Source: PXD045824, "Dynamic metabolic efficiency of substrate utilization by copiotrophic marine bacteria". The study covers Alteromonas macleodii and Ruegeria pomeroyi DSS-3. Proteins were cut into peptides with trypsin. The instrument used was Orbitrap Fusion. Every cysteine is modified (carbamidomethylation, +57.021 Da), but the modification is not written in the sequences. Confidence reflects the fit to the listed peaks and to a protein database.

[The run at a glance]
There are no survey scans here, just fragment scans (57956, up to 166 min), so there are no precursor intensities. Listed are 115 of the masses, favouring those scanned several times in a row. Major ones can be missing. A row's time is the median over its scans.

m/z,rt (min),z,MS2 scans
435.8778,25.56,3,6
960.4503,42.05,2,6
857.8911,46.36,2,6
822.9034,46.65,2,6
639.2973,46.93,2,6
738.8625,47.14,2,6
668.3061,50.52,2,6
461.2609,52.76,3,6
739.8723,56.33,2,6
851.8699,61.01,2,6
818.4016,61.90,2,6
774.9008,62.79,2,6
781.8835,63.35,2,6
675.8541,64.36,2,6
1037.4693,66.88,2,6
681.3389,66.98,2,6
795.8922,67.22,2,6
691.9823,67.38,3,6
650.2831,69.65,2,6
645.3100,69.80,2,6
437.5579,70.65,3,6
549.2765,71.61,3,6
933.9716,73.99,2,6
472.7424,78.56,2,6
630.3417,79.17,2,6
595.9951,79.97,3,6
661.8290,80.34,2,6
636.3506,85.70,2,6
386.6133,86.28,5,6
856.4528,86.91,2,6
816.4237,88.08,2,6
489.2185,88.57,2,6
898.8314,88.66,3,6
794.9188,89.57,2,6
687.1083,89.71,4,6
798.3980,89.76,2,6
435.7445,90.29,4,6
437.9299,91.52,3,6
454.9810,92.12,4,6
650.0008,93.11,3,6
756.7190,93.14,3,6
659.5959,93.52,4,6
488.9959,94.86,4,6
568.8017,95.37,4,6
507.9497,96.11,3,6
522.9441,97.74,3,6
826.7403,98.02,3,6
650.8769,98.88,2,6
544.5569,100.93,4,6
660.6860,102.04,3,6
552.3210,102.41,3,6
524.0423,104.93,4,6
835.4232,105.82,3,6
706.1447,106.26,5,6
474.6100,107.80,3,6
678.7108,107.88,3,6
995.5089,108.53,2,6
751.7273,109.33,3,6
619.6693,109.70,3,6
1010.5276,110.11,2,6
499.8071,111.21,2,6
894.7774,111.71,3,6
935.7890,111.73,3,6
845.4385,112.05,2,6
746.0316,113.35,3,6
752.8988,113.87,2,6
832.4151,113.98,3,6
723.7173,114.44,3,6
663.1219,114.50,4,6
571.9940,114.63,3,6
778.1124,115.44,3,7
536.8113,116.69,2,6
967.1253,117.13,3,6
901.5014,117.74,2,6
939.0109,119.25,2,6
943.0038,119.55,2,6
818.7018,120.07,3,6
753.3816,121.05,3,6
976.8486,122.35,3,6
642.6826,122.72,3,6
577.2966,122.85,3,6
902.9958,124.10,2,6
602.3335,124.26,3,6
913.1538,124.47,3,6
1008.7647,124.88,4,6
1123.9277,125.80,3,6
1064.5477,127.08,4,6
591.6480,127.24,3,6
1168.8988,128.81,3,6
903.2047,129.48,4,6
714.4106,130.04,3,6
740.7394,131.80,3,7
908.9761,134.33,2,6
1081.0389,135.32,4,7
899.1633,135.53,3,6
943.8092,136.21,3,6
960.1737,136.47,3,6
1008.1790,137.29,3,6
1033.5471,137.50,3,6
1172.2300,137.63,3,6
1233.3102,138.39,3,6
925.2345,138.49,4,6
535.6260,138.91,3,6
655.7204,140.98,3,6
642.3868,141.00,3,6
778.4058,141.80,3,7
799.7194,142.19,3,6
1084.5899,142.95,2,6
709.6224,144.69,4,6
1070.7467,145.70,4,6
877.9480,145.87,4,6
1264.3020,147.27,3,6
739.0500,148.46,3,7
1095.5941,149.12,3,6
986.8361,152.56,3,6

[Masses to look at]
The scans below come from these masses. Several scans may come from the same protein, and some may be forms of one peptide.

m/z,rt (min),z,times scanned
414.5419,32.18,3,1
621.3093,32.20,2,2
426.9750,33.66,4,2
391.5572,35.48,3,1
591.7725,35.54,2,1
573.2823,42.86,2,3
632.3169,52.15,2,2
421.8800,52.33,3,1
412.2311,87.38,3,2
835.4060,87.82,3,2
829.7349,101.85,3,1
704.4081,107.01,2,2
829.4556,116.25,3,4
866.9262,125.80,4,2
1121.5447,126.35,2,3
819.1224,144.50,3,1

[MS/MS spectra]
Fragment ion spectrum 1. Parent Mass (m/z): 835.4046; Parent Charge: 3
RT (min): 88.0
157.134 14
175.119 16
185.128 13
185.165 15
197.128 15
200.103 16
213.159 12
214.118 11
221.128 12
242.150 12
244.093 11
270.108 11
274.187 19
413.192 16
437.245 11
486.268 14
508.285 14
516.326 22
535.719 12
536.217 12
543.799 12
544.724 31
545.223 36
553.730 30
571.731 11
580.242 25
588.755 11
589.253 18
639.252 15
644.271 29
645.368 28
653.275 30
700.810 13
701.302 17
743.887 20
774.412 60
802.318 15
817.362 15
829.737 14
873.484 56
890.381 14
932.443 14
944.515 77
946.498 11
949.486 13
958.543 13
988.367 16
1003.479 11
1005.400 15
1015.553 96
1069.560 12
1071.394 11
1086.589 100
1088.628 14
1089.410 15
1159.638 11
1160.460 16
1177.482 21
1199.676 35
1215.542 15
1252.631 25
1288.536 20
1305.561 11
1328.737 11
First choice: QFHQDYADTAQLAAAVEENRVK, probability 0.90
Fragment ions:
int(LA-CO)	157.134
int(LA)	185.128
int(AQ)	200.103
int(AAA)	214.118
int(QL)	242.150
int(QD)	244.093
b3	413.192
y7++	437.245
y9++	508.285
y4	516.326
y10++	543.799
b9-H2O++	544.724
b9-NH3++	545.223
b9++	553.730
b10-H2O++	580.242
b10++	589.253
b5-NH3	639.252
b11-H2O++	644.271
y5	645.368
b11++	653.275
b12-H2O++	700.810
b12-NH3++	701.302
y6	774.412
b6-NH3	802.318
prec-NH3+++	829.737
y7	873.484
b7	890.381
y8	944.515
b8-NH3	988.367
b8	1005.400
y9	1015.553
y10-NH3	1069.560
y10	1086.589
b9-NH3	1089.410
b10-NH3	1160.460
b10	1177.482
y11	1199.676
b11-NH3	1288.536
b11	1305.561

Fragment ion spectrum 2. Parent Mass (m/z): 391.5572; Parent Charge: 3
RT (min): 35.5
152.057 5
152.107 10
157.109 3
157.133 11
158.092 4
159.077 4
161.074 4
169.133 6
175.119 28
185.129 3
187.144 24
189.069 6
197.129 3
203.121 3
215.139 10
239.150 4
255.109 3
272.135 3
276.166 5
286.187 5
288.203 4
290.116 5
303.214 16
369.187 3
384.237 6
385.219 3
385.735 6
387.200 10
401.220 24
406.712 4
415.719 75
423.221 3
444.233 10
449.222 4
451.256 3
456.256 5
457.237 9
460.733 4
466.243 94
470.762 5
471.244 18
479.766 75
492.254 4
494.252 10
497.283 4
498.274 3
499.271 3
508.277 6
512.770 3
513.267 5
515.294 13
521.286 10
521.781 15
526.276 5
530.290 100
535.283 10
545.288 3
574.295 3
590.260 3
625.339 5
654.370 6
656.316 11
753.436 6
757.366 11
First choice: LTGMVRPDRK, probability 0.99
Fragment ions:
int(TG)	159.077
int(GM-CO)	161.074
a2	187.144
int(GM)	189.069
b2-H2O	197.129
b2	215.139
int(DR)	272.135
y2-NH3	286.187
int(TGM)	290.116
y2	303.214
int(RPD)	369.187
y6++	385.735
y7++	451.256
y8-H2O++	470.762
y8++	479.766
y4-H2O	497.283
y4	515.294
y9-H2O++	521.286
y9-NH3++	521.781
y9++	530.290
y5-NH3	654.370
y6-NH3	753.436

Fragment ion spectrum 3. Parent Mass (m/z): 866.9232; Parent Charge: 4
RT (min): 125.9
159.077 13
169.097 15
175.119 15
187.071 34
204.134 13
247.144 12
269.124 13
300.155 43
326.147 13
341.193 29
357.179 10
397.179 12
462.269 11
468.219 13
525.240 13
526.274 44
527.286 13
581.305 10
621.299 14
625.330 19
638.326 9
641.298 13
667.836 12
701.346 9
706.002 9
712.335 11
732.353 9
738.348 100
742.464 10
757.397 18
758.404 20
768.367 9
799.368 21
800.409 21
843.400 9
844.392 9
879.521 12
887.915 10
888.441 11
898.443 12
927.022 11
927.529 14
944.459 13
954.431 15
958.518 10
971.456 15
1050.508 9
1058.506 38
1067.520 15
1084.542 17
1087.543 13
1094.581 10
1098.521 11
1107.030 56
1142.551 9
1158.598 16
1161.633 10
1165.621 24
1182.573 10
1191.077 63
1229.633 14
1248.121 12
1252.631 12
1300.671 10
First choice: GELFGPGNAQLPAPPMLMMDRITEVSADGGAHGK, probability 0.99
Fragment ions:
a2	159.077
int(PA)	169.097
b2	187.071
y2	204.134
int(PGN)	269.124
b3	300.155
int(GPGN)	326.147
y3	341.193
int(PGNAQ)	468.219
y6	526.274
int(PGNAQL)	581.305
y7	641.298
y20+++	706.002
y8	712.335
y21+++	738.348
y9	799.368
b9	843.400
y17++	887.915
y10	898.443
y18++	944.459
b10-NH3	954.431
b10	971.456
y20++	1058.506
b11-NH3	1067.520
b11	1084.542
y21-NH3++	1098.521
y21++	1107.030
y22++	1142.551
y23-NH3++	1182.573
y23++	1191.077
b13	1252.631

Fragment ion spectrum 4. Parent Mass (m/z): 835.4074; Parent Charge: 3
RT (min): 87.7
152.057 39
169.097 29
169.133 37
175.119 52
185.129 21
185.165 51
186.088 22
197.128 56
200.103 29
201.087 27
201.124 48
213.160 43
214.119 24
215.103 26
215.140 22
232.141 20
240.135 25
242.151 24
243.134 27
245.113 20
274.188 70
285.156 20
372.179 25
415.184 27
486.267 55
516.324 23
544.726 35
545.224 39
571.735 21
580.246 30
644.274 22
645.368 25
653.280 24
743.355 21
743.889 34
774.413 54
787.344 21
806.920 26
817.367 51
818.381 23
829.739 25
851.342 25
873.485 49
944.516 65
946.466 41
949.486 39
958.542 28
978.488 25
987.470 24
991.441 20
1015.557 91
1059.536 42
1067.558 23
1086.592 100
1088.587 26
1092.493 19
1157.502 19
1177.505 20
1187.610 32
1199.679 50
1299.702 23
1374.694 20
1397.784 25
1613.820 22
The same precursor as scan 1 and at about the same time. Recurring here: that scan's y4, y5, y6, y7, y8, y9, y10 and y11.
First choice: QFHQDYADTAQLAAAVEENRVK, probability 0.90
Fragment ions:
int(AAA)	214.119
int(AAV)	242.151
y4	516.324
b9-H2O++	544.726
b9-NH3++	545.224
b10-H2O++	580.246
b11-H2O++	644.274
y5	645.368
b11++	653.280
y6	774.413
prec-NH3+++	829.739
y7	873.485
y8	944.516
y9	1015.557
y10	1086.592
b10	1177.505
y11	1199.679

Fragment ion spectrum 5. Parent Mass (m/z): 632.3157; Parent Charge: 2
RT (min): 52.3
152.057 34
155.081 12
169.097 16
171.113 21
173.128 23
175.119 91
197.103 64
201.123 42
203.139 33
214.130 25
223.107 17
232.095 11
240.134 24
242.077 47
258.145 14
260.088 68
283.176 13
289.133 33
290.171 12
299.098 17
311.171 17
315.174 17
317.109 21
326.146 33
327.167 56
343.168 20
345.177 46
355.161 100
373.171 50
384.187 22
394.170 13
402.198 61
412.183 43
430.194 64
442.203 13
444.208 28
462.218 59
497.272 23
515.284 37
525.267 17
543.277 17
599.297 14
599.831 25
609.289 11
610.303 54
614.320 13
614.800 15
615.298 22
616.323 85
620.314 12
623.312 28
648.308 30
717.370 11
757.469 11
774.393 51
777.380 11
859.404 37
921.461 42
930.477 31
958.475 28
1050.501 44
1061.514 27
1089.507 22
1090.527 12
First choice: GREFGTPGGVMR, probability 0.99
Fragment ions:
y1	175.119
b2-NH3	197.103
b2	214.130
y2-NH3	289.133
int(PGGV)	311.171
a3	315.174
b3-NH3	326.146
b3	343.168
y6-NH3	599.297
y6	616.323
a6	620.314
prec-H2O++	623.312
b6	648.308
y7	717.370
y8	774.393
b9	859.404
y9	921.461
a10	930.477
b10	958.475
y10	1050.501
a11	1061.514
b11	1089.507

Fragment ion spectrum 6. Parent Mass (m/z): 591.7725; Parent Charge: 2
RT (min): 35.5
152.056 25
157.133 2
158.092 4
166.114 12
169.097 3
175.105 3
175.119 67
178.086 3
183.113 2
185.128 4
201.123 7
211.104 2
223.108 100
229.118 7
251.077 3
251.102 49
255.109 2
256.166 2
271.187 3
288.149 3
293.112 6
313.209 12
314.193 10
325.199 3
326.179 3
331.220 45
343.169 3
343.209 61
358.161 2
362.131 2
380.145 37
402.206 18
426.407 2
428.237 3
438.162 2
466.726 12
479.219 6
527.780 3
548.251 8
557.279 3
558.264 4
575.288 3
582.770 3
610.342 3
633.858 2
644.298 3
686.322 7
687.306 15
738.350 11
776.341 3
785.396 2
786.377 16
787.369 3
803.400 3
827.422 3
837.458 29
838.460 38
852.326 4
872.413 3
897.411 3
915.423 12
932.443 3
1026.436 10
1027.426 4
First choice: SYEVEEDRR, probability 0.99
Fragment ions:
y1-NH3	158.092
y1	175.119
int(EV-CO)	201.123
a2	223.108
int(EV)	229.118
b2	251.102
y4++	288.149
int(YE)	293.112
y2-H2O	313.209
y2-NH3	314.193
y2	331.220
int(EVE)	358.161
b3-H2O	362.131
b3	380.145
y6++	402.206
y3-H2O	428.237
y7++	466.726
y8++	548.251
y4-H2O	557.279
y4-NH3	558.264
y4	575.288
prec-H2O++	582.770
y5-H2O	686.322
y5-NH3	687.306
y6-H2O	785.396
y6-NH3	786.377
y6	803.400
b7	852.326
y7-NH3	915.423
y7	932.443

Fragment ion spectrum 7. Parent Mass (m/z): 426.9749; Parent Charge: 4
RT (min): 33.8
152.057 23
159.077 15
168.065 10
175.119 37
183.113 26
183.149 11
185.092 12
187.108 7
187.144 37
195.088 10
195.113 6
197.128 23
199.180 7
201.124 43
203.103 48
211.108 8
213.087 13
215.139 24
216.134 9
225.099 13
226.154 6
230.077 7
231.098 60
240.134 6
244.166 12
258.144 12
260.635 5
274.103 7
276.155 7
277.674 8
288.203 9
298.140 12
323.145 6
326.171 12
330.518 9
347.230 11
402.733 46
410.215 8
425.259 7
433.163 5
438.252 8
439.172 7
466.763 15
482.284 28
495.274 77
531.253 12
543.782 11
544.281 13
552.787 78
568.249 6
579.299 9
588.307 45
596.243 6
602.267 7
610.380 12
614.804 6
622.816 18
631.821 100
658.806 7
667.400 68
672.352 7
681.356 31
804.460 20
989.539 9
First choice: ITEVSADGGAHGKGHIR, probability 0.99
Fragment ions:
int(SA)	159.077
y1	175.119
int(VS)	187.108
a2	187.144
int(HG)	195.088
b2-H2O	197.128
int(TE-CO)	203.103
int(TE-H2O)	213.087
b2	215.139
int(DGG)	230.077
int(TE)	231.098
int(VSA-H2O)	240.134
int(VSA)	258.144
int(SAD)	274.103
y2	288.203
int(GGAH)	323.145
b3-H2O	326.171
y10+++	330.518
y7++	402.733
y3	425.259
y8++	438.252
y9++	466.763
y4	482.284
y10++	495.274
y11-H2O++	543.782
y11-H2O++ M+1	544.281
y11++	552.787
y12-H2O++	579.299
y12++	588.307
y5	610.380
y13-H2O++	622.816
y13++	631.821
y6	667.400
y14-H2O++	672.352
y14++	681.356
y7	804.460
y10	989.539

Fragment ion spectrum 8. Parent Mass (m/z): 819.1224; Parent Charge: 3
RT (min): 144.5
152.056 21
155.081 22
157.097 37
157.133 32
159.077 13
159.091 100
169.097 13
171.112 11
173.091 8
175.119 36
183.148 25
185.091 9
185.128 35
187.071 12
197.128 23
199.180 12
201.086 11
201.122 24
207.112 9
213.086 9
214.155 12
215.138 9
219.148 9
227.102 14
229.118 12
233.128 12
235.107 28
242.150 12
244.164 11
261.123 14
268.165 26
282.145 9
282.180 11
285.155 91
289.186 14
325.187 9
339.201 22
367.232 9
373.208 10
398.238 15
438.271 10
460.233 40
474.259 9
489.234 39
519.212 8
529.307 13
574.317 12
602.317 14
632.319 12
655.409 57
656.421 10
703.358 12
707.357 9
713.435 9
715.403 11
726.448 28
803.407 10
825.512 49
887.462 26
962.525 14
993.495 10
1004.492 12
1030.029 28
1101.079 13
First choice: GVQLPYIDIIEM[+15.9949]EIVAPGLVAAK, probability 0.90
Fragment ions:
b2	157.097
y2-NH3	201.122
int(VAA)	242.150
int(VAP)	268.165
b3	285.155
y3	289.186
int(VAPG)	325.187
int(QLP)	339.201
int(PGLV)	367.232
b4	398.238
int(VQLP)	438.271
int(PYID)	489.234
int(IEM[+15.9949]E)	519.212
int(PYIDI)	602.317
y7	655.409
int(PYIDII)	715.403
y8	726.448
y9	825.512

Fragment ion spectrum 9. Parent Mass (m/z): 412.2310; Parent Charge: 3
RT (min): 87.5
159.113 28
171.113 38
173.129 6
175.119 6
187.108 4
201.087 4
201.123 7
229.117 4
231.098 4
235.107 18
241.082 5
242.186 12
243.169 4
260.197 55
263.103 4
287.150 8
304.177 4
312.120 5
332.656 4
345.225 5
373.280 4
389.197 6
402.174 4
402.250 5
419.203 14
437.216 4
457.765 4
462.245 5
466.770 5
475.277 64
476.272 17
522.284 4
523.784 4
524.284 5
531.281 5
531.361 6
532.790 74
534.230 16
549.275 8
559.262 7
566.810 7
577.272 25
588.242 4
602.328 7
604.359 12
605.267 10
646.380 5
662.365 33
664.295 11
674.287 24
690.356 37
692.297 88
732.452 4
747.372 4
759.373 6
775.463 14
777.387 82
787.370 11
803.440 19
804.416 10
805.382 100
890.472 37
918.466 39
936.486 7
First choice: GLDFRDASILK, probability 0.99
Fragment ions:
b2	171.113
y2-H2O	242.186
y2-NH3	243.169
y2	260.197
y3	373.280
int(DFR)	419.203
y8++	475.277
y9-H2O++	523.784
y9++	532.790
int(DFRD)	534.230
y6	646.380

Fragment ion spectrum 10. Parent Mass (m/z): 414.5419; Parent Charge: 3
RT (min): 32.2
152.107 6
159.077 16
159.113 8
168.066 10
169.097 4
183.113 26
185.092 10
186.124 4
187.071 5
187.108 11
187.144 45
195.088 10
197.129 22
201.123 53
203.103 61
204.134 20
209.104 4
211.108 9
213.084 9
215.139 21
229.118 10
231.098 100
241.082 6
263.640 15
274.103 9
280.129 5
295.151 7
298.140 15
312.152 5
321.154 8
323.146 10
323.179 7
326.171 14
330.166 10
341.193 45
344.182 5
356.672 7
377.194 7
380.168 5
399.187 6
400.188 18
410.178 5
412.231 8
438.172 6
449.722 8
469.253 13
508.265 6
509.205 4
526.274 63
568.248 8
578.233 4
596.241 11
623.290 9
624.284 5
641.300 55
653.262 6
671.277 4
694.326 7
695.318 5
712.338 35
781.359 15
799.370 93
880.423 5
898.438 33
Relative to scan 7, the neutral mass is about 463.27 Da lighter. Recurring here: that scan's b2. Moved by the same mass, divided by the ion's charge: scan 7's y6 to 204.134 (y2 here), y7 to 341.193 (y3 here), y10 to 526.274 (y6 here), y10++ to 263.640 (y6++ here), y11++ to 321.154 (y7++ here).
First choice: ITEVSADGGAHGK, probability 0.99
Fragment ions:
int(SA)	159.077
y2-H2O	186.124
int(AD)	187.071
y2-NH3	187.108
a2	187.144
int(HG)	195.088
b2-H2O	197.129
int(EV-CO)	201.123
int(TE-CO)	203.103
y2	204.134
int(AH)	209.104
int(EV-H2O)	211.108
b2	215.139
int(EV)	229.118
int(TE)	231.098
y6++	263.640
int(SAD)	274.103
y7-H2O++	312.152
y7++	321.154
int(GGAH)	323.146
b3-H2O	326.171
int(TEV)	330.166
y3	341.193
b3	344.182
y8++	356.672
y9++	400.188
y4	412.231
y10++	449.722
y5	469.253
y6	526.274
y7-H2O	623.290
y7	641.300
y8-H2O	694.326
y8	712.338
y9-H2O	781.359
y9	799.370
y10-H2O	880.423
y10	898.438

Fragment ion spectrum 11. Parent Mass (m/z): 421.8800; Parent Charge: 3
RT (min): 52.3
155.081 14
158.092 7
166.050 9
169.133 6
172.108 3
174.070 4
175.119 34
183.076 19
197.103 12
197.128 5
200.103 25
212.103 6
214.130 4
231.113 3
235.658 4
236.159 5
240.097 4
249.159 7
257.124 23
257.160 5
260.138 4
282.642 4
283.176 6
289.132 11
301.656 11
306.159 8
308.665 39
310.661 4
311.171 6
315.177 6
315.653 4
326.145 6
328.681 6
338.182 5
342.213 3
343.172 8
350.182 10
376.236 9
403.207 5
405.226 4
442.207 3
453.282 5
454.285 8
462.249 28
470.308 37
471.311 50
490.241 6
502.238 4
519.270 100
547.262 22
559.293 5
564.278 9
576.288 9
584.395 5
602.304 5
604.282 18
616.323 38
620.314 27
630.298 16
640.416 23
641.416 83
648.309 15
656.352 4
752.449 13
Same neutral mass as scan 5, at another charge and at about the same time. Shared peaks include scan 5's b2, b3, b6, y1 and y6.
First choice: GREFGTPGGVMR, probability 0.99
Fragment ions:
int(PG)	155.081
y1-NH3	158.092
y1	175.119
b2-NH3	197.103
int(PGG)	212.103
b2	214.130
y5++	260.138
y2-NH3	289.132
y2	306.159
y6++	308.665
int(PGGV)	311.171
a3	315.177
b6-H2O++	315.653
b3-NH3	326.145
b3	343.172
y7-H2O++	350.182
y3	405.226
y4	462.249
b4	490.241
y5	519.270
b5	547.262
y6	616.323
a6	620.314
b6-H2O	630.298
b6	648.309

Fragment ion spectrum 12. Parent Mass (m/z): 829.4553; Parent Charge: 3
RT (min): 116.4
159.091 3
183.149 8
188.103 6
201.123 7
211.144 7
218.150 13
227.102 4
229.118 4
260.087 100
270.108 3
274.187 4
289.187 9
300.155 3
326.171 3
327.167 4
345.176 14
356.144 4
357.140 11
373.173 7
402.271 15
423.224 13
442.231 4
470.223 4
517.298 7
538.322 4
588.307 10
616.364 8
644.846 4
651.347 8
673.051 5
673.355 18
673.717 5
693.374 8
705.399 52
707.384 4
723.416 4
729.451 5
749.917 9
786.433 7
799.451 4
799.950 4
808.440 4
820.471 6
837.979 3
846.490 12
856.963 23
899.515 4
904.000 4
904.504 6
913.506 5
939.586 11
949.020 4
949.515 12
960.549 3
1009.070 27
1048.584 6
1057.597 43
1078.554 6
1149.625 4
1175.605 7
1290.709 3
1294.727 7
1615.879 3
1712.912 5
First choice: SGDLPPIDQRIPEEPLIVDLAAK, probability 0.99
Fragment ions:
int(LP-CO)	183.149
y2-NH3	201.123
int(LP)	211.144
y2	218.150
int(PE)	227.102
int(DL)	229.118
b3	260.087
y3	289.187
int(DLA)	300.155
int(DLP)	326.171
a4	345.176
int(PEE)	356.144
b4	373.173
y4	402.271
int(DLPP)	423.224
a5	442.231
b5	470.223
y5	517.298
int(PLIVD)	538.322
b11-NH3++	588.307
y6	616.364
int(PPIDQR)	707.384
int(PIDQRI)	723.416
y7	729.451
y15-NH3++	837.979
y15++	846.490
y16++	904.000
y16++ M+1	904.504
y9	939.586
y17++	960.549
y18++	1009.070
y19-H2O++	1048.584
y19++	1057.597
b11-NH3	1175.605
y12	1294.727

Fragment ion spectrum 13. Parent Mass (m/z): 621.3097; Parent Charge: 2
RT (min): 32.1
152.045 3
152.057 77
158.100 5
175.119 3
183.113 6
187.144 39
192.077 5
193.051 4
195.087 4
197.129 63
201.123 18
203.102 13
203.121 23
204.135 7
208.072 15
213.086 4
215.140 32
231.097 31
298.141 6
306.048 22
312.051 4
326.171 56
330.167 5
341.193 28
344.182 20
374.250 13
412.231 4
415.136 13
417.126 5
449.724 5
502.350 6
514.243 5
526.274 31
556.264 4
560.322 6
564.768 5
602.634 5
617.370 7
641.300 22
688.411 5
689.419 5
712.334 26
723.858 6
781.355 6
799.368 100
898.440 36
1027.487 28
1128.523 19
Same neutral mass as scan 10, in a different charge state and at about the same time. Shared peaks include scan 10's y3, y4, y6, y7, y8, y9, y10 and y10++.
First choice: ITEVSADGGAHGK, probability 0.99
Fragment ions:
a2	187.144
int(HG)	195.087
b2-H2O	197.129
int(TE-CO)	203.102
y2	204.135
int(TE-H2O)	213.086
b2	215.140
int(TE)	231.097
b3-H2O	326.171
int(TEV)	330.167
y3	341.193
b3	344.182
y4	412.231
y10++	449.724
y11++	514.243
y6	526.274
y12++	564.768
y7	641.300
y8	712.334
y9-H2O	781.355
y9	799.368
y10	898.440
y11	1027.487
y12	1128.523

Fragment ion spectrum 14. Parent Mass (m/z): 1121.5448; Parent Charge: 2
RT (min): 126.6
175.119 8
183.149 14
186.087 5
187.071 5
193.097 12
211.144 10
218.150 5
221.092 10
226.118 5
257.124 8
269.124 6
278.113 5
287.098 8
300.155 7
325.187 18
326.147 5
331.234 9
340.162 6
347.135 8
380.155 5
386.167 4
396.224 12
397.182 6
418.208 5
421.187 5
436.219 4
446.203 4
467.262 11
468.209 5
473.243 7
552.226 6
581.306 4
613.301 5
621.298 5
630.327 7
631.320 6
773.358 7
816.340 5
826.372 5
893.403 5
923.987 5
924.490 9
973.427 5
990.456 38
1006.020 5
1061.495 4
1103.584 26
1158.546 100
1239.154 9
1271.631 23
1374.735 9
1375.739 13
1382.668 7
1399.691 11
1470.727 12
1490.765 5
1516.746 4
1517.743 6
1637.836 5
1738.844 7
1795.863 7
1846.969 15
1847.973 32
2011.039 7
First choice: GELFGPGNAQLPAPPMLMMDR, probability 0.99
Fragment ions:
y1	175.119
b2	187.071
int(PGN)	269.124
b3	300.155
int(GPGN)	326.147
int(PGNA)	340.162
y3	421.187
y4	552.226
int(PGNAQL)	581.306
b9-NH3	826.372
y7	893.403
y8-NH3	973.427
y8	990.456
y9	1061.495
y10	1158.546
y11	1271.631
y12-NH3	1382.668
y12	1399.691
y13	1470.727
y16	1738.844
y17	1795.863

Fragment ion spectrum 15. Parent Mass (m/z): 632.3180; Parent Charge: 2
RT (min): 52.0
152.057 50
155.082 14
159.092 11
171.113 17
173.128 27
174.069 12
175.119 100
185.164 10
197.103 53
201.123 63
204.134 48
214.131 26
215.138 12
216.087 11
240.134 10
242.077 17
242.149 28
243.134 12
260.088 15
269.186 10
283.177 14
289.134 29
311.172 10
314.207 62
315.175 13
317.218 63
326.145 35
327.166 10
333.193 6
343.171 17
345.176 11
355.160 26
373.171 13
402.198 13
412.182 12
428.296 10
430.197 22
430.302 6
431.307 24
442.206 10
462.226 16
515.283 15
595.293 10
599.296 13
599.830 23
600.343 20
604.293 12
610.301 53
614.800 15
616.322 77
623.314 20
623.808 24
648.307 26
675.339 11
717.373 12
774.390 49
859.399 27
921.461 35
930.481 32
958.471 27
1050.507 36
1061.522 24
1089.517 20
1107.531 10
Same neutral mass as scan 11, at another charge and at about the same time. Shared peaks include that scan's b2, b3, b6, y1 and y6.
First choice: GREFGTPGGVMR, probability 0.99
Fragment ions:
int(PG)	155.082
y1	175.119
b2-NH3	197.103
b2	214.131
y2-NH3	289.134
int(PGGV)	311.172
a3	315.175
b3-NH3	326.145
b3	343.171
y11-NH3++	595.293
y6-NH3	599.296
y6	616.322
prec-H2O++	623.314
prec-NH3++	623.808
b6	648.307
y7	717.373
y8	774.390
b9	859.399
y9	921.461
a10	930.481
b10	958.471
y10	1050.507
a11	1061.522
b11	1089.517

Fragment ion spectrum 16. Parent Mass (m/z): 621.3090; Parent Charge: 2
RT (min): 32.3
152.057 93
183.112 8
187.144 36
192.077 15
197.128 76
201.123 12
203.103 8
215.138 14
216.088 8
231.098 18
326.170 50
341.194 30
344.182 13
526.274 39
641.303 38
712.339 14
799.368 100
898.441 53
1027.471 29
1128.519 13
Same neutral mass as scan 10, in a different charge state and at about the same time. The peaks in common include that scan's b2, b3, y3, y6, y7, y8, y9 and y10.
First choice: ITEVSADGGAHGK, probability 0.99
Fragment ions:
a2	187.144
b2-H2O	197.128
int(TE-CO)	203.103
b2	215.138
int(TE)	231.098
b3-H2O	326.170
y3	341.194
b3	344.182
y6	526.274
y7	641.303
y8	712.339
y9	799.368
y10	898.441
y11	1027.471
y12	1128.519

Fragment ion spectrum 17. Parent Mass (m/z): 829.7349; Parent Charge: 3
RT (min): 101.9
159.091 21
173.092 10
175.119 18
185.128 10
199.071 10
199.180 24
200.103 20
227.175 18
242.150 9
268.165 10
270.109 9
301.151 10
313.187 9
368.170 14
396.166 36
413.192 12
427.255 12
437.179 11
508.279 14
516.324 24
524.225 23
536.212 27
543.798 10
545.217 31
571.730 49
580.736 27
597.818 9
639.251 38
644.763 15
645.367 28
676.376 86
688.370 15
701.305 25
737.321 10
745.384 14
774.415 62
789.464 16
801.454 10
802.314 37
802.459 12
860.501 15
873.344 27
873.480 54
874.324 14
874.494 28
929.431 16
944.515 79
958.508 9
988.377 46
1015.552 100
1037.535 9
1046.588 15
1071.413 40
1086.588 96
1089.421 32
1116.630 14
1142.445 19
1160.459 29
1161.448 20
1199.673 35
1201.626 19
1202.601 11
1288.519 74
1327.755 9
Relative to scan 1, this peptide measures about 17.01 Da lighter. Recurring here: that scan's y6, y7, y8, y9, y9++, y10, y10++ and y11. Shifted by that mass, divided by the ion's charge: scan 1's b8 to 988.377, b9++ to 545.217, b10 to 1160.459, b10++ to 580.736, b11++ to 644.763.
First choice: [-17.0265]-QFHQDYADTAQLAAAVEENRVK, probability 0.99
Fragment ions:
int(TA)	173.092
int(LA)	185.128
int(AQ)	200.103
int(QL)	242.150
int(TAQ)	301.151
int(AQL)	313.187
a3	368.170
b3	396.166
int(FHQ)	413.192
b7++	437.179
y9++	508.279
y4	516.324
b4	524.225
b9-H2O++	536.212
y10++	543.798
b9++	545.217
b10-H2O++	571.730
b10++	580.736
b5	639.251
b11++	644.763
y5	645.367
b12++	701.305
y6	774.415
b6	802.314
b7	873.344
y7	873.480
y8	944.515
b8	988.377
y9	1015.552
b9-H2O	1071.413
y10	1086.588
b9	1089.421
b10-H2O	1142.445
b10	1160.459
y11	1199.673
b11	1288.519

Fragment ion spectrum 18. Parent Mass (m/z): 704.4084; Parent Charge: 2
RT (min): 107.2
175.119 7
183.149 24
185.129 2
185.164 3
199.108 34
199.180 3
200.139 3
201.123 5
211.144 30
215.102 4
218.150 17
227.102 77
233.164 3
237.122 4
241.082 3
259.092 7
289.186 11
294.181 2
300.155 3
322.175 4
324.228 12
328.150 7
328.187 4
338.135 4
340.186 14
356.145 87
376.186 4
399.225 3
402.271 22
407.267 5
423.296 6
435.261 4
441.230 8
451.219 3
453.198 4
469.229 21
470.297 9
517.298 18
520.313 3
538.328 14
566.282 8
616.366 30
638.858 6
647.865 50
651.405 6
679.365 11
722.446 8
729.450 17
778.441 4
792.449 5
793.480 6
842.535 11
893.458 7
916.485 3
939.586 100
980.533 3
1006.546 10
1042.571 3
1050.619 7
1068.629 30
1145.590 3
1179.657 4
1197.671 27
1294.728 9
Compared with scan 12, this peptide measures about 1078.54 Da lighter. Shared peaks include scan 12's y2, y3, y4, y5, y6, y7, y9 and y12.
First choice: IPEEPLIVDLAAK, probability 0.99
Fragment ions:
a2	183.149
int(LA)	185.129
int(PE-CO)	199.108
y2-H2O	200.139
y2-NH3	201.123
b2	211.144
int(VD)	215.102
y2	218.150
int(PE)	227.102
int(EE-H2O)	241.082
int(EE)	259.092
y3	289.186
int(DLA)	300.155
b3-H2O	322.175
int(PLI)	324.228
int(IVD)	328.187
int(PEE-H2O)	338.135
b3	340.186
int(PEE)	356.145
int(VDLA)	399.225
y4	402.271
int(PLIV)	423.296
b4-H2O	451.219
int(PEEP)	453.198
b4	469.229
y9++	470.297
y5	517.298
b5	566.282
y6	616.366
y12-H2O++	638.858
y12++	647.865
int(PLIVDL)	651.405
b6	679.365
y7	729.450
b7	792.449
y8	842.535
y9	939.586
b9	1006.546
y10-H2O	1050.619
y10	1068.629
y11-H2O	1179.657
y11	1197.671
y12	1294.728

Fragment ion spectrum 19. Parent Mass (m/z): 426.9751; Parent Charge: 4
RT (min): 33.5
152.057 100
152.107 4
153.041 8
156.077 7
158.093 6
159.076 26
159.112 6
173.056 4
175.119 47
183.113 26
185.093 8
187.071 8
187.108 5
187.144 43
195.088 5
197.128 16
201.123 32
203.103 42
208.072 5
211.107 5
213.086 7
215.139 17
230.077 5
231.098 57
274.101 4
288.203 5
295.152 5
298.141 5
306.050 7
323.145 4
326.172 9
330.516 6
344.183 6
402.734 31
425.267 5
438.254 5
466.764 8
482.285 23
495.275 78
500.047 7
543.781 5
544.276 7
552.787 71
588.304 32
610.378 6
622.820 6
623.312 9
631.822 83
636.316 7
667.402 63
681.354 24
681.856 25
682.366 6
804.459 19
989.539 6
Same precursor as scan 7 and at about the same time. Recurring here: that scan's y9++, y10, y10++, y10+++, y11++, y12++, y13++ and y14++.
First choice: ITEVSADGGAHGKGHIR, probability 0.99
Fragment ions:
y1-NH3	158.093
int(SA)	159.076
int(VS-CO)	159.112
int(DG)	173.056
y1	175.119
int(AD)	187.071
int(VS)	187.108
a2	187.144
int(HG)	195.088
b2-H2O	197.128
int(TE-CO)	203.103
int(TE-H2O)	213.086
b2	215.139
int(DGG)	230.077
int(TE)	231.098
int(SAD)	274.101
y2	288.203
int(GGAH)	323.145
b3-H2O	326.172
y10+++	330.516
b3	344.183
y7++	402.734
y3	425.267
y8++	438.254
y9++	466.764
y4	482.285
y10++	495.275
y11-H2O++	543.781
y11-NH3++	544.276
y11++	552.787
y12++	588.304
y5	610.378
y13-H2O++	622.820
y13-NH3++	623.312
y13++	631.822
y6	667.402
y14++	681.354
y14++ M+1	681.856
y7	804.459
y10	989.539

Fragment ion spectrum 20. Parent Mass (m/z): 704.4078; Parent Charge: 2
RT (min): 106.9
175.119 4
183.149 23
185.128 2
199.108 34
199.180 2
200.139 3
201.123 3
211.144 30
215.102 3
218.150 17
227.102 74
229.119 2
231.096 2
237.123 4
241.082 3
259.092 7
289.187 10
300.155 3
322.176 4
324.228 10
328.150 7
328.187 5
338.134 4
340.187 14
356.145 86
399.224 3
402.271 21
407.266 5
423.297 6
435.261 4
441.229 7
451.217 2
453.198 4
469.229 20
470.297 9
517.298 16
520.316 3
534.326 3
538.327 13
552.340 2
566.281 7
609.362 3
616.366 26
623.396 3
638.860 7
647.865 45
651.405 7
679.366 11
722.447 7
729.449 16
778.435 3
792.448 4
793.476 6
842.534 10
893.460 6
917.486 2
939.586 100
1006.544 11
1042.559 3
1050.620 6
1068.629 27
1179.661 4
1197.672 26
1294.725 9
The same precursor as scan 18 and at about the same time. The peaks in common include that scan's y7, y8, y9, y9++, y10, y11, y12 and y12++.
First choice: IPEEPLIVDLAAK, probability 0.99
Fragment ions:
a2	183.149
int(LA)	185.128
int(PE-CO)	199.108
y2-H2O	200.139
y2-NH3	201.123
b2	211.144
int(VD)	215.102
y2	218.150
int(PE)	227.102
int(DL)	229.119
int(EE-CO)	231.096
int(EE-H2O)	241.082
int(EE)	259.092
y3	289.187
int(DLA)	300.155
b3-H2O	322.176
int(PLI)	324.228
int(IVD)	328.187
int(PEE-H2O)	338.134
b3	340.187
int(PEE)	356.145
int(VDLA)	399.224
y4	402.271
int(PLIV)	423.297
b4-H2O	451.217
int(PEEP)	453.198
b4	469.229
y9++	470.297
y5	517.298
int(PLIVD)	538.327
b5	566.281
y6	616.366
y12-H2O++	638.860
y12++	647.865
int(PLIVDL)	651.405
b6	679.366
y7	729.449
b7	792.448
y8	842.534
y9	939.586
b9	1006.544
y10-H2O	1050.620
y10	1068.629
y11-H2O	1179.661
y11	1197.672
y12	1294.725

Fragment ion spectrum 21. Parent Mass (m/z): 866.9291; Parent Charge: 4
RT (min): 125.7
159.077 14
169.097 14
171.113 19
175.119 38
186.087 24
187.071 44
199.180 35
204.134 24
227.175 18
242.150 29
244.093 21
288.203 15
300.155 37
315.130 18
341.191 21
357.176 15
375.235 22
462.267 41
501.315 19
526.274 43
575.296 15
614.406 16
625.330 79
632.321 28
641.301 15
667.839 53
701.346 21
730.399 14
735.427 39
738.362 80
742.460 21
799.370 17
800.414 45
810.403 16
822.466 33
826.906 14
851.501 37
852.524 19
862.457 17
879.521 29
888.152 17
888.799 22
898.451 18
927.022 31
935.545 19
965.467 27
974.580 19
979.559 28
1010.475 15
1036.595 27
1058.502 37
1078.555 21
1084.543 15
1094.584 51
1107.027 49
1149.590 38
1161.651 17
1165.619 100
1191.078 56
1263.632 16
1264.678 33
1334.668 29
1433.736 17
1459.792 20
Same precursor as scan 3 and at about the same time. Recurring here: scan 3's y3, y6, y7, y9, y20++, y21++, y21+++ and y23++.
First choice: GELFGPGNAQLPAPPMLMMDRITEVSADGGAHGK, probability 0.90
Fragment ions:
a2	159.077
int(GGA)	186.087
b2	187.071
y2	204.134
int(ADG)	244.093
b3	300.155
y3	341.191
y6	526.274
y7	641.301
y21+++	738.362
y9	799.370
y20++	1058.502
b11	1084.543
y21++	1107.027
y23++	1191.078
Probably mixed in: AVALGAQHILLGDAEIVAAGGQENMTLSPHAAALR (4+), giving b2 171.113, y1 175.119, b3 242.150, y2 288.203, y5 501.315, y7 735.427, y9 935.545, b10 974.580, y10 1036.595, b15 1459.792

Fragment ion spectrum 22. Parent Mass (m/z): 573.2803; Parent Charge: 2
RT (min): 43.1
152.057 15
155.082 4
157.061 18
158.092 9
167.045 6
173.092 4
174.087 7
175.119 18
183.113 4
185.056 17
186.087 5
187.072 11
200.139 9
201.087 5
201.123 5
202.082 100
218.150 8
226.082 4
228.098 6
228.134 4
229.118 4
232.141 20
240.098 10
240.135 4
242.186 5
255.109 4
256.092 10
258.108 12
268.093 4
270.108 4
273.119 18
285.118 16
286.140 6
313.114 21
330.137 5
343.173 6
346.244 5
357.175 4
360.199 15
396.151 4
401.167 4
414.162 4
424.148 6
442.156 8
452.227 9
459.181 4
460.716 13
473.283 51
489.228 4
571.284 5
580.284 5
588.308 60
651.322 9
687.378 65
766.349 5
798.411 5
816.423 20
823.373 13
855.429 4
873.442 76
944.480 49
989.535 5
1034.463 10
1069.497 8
First choice: SNAGEVDLQGR, probability 0.99
Fragment ions:
y1-NH3	158.092
a2	174.087
y1	175.119
b2-NH3	185.056
int(NA)	186.087
int(GE)	187.072
int(EV-CO)	201.123
b2	202.082
int(EV)	229.118
y2	232.141
int(AGE-H2O)	240.098
b3-H2O	255.109
b3-NH3	256.092
int(AGE)	258.108
b3	273.119
int(GEV)	286.140
b4-NH3	313.114
b4	330.137
y3-NH3	343.173
int(DLQ)	357.175
y3	360.199
int(GEVD)	401.167
b5-NH3	442.156
b5	459.181
y4	473.283
y5-NH3	571.284
y5	588.308
y6	687.378
y7-H2O	798.411
y7	816.423
y8-H2O	855.429
y8	873.442
y9	944.480

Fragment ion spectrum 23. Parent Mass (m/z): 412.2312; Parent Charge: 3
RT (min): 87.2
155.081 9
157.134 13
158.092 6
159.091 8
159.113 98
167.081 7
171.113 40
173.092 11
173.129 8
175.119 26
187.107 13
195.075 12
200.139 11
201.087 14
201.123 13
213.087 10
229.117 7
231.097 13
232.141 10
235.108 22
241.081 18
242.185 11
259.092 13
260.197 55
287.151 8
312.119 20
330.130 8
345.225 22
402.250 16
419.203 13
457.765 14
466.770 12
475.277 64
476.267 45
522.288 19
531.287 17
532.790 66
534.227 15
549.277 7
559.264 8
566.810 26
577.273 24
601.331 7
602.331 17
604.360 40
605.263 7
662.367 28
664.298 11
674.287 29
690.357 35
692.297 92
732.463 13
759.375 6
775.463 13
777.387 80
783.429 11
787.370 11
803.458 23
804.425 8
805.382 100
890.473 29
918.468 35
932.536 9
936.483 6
Same precursor as scan 9 and at about the same time. Shared peaks include that scan's b2, y2, y8++ and y9++.
First choice: GLDFRDASILK, probability 0.90
Fragment ions:
b2	171.113
y2-H2O	242.185
y2	260.197
y8-NH3++	466.770
y8++	475.277
y9++	532.790
y8-NH3	932.536

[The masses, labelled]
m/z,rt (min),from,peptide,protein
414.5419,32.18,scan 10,ITEVSADGGAHGK,fabA
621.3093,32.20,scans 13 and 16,ITEVSADGGAHGK,fabA
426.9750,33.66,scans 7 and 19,ITEVSADGGAHGKGHIR,fabA
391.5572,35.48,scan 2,LTGMVRPDRK,fabA
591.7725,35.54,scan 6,SYEVEEDRR,"Oligopeptide ABC transporter, periplasmic oligopeptide-binding protein (Q5LVY4)"
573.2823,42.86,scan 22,SNAGEVDLQGR,"Oligopeptide ABC transporter, periplasmic oligopeptide-binding protein (Q5LVY4)"
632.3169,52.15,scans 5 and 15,GREFGTPGGVMR,"Oligopeptide ABC transporter, periplasmic oligopeptide-binding protein (Q5LVY4)"
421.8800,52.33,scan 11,GREFGTPGGVMR,"Oligopeptide ABC transporter, periplasmic oligopeptide-binding protein (Q5LVY4)"
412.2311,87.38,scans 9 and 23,GLDFRDASILK,"Oligopeptide ABC transporter, periplasmic oligopeptide-binding protein (Q5LVY4)"
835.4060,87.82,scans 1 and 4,QFHQDYADTAQLAAAVEENRVK,"Oligopeptide ABC transporter, periplasmic oligopeptide-binding protein (Q5LVY4)"
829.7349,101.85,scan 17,[-17.0265]-QFHQDYADTAQLAAAVEENRVK,"Oligopeptide ABC transporter, periplasmic oligopeptide-binding protein (Q5LVY4)"
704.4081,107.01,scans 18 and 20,IPEEPLIVDLAAK,"Oligopeptide ABC transporter, periplasmic oligopeptide-binding protein (Q5LVY4)"
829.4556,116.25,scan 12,SGDLPPIDQRIPEEPLIVDLAAK,"Oligopeptide ABC transporter, periplasmic oligopeptide-binding protein (Q5LVY4)"
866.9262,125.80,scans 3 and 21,GELFGPGNAQLPAPPMLMMDRITEVSADGGAHGK,fabA
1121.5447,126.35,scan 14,GELFGPGNAQLPAPPMLMMDR,fabA
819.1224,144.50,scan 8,GVQLPYIDIIEM[+15.9949]EIVAPGLVAAK,"Oligopeptide ABC transporter, periplasmic oligopeptide-binding protein (Q5LVY4)"

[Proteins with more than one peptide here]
- Scans 1, 4, 5, 6, 8, 9, 11, 12, 15, 17, 18, 20, 22 and 23: 8 peptides of Oligopeptide ABC transporter, periplasmic oligopeptide-binding protein (SPO0560, Q5LVY4). These scans cover residues 43-77, 113-121, 214-235 and 287-331 of its 638 residues.
- Scans 2, 3, 7, 10, 13, 14, 16, 19 and 21: 5 peptides of 3-hydroxyacyl-[acyl-carrier-protein] dehydratase FabA (fabA, Q5LKD7). These scans cover residues 19-56 and 114-123 of its 169 residues.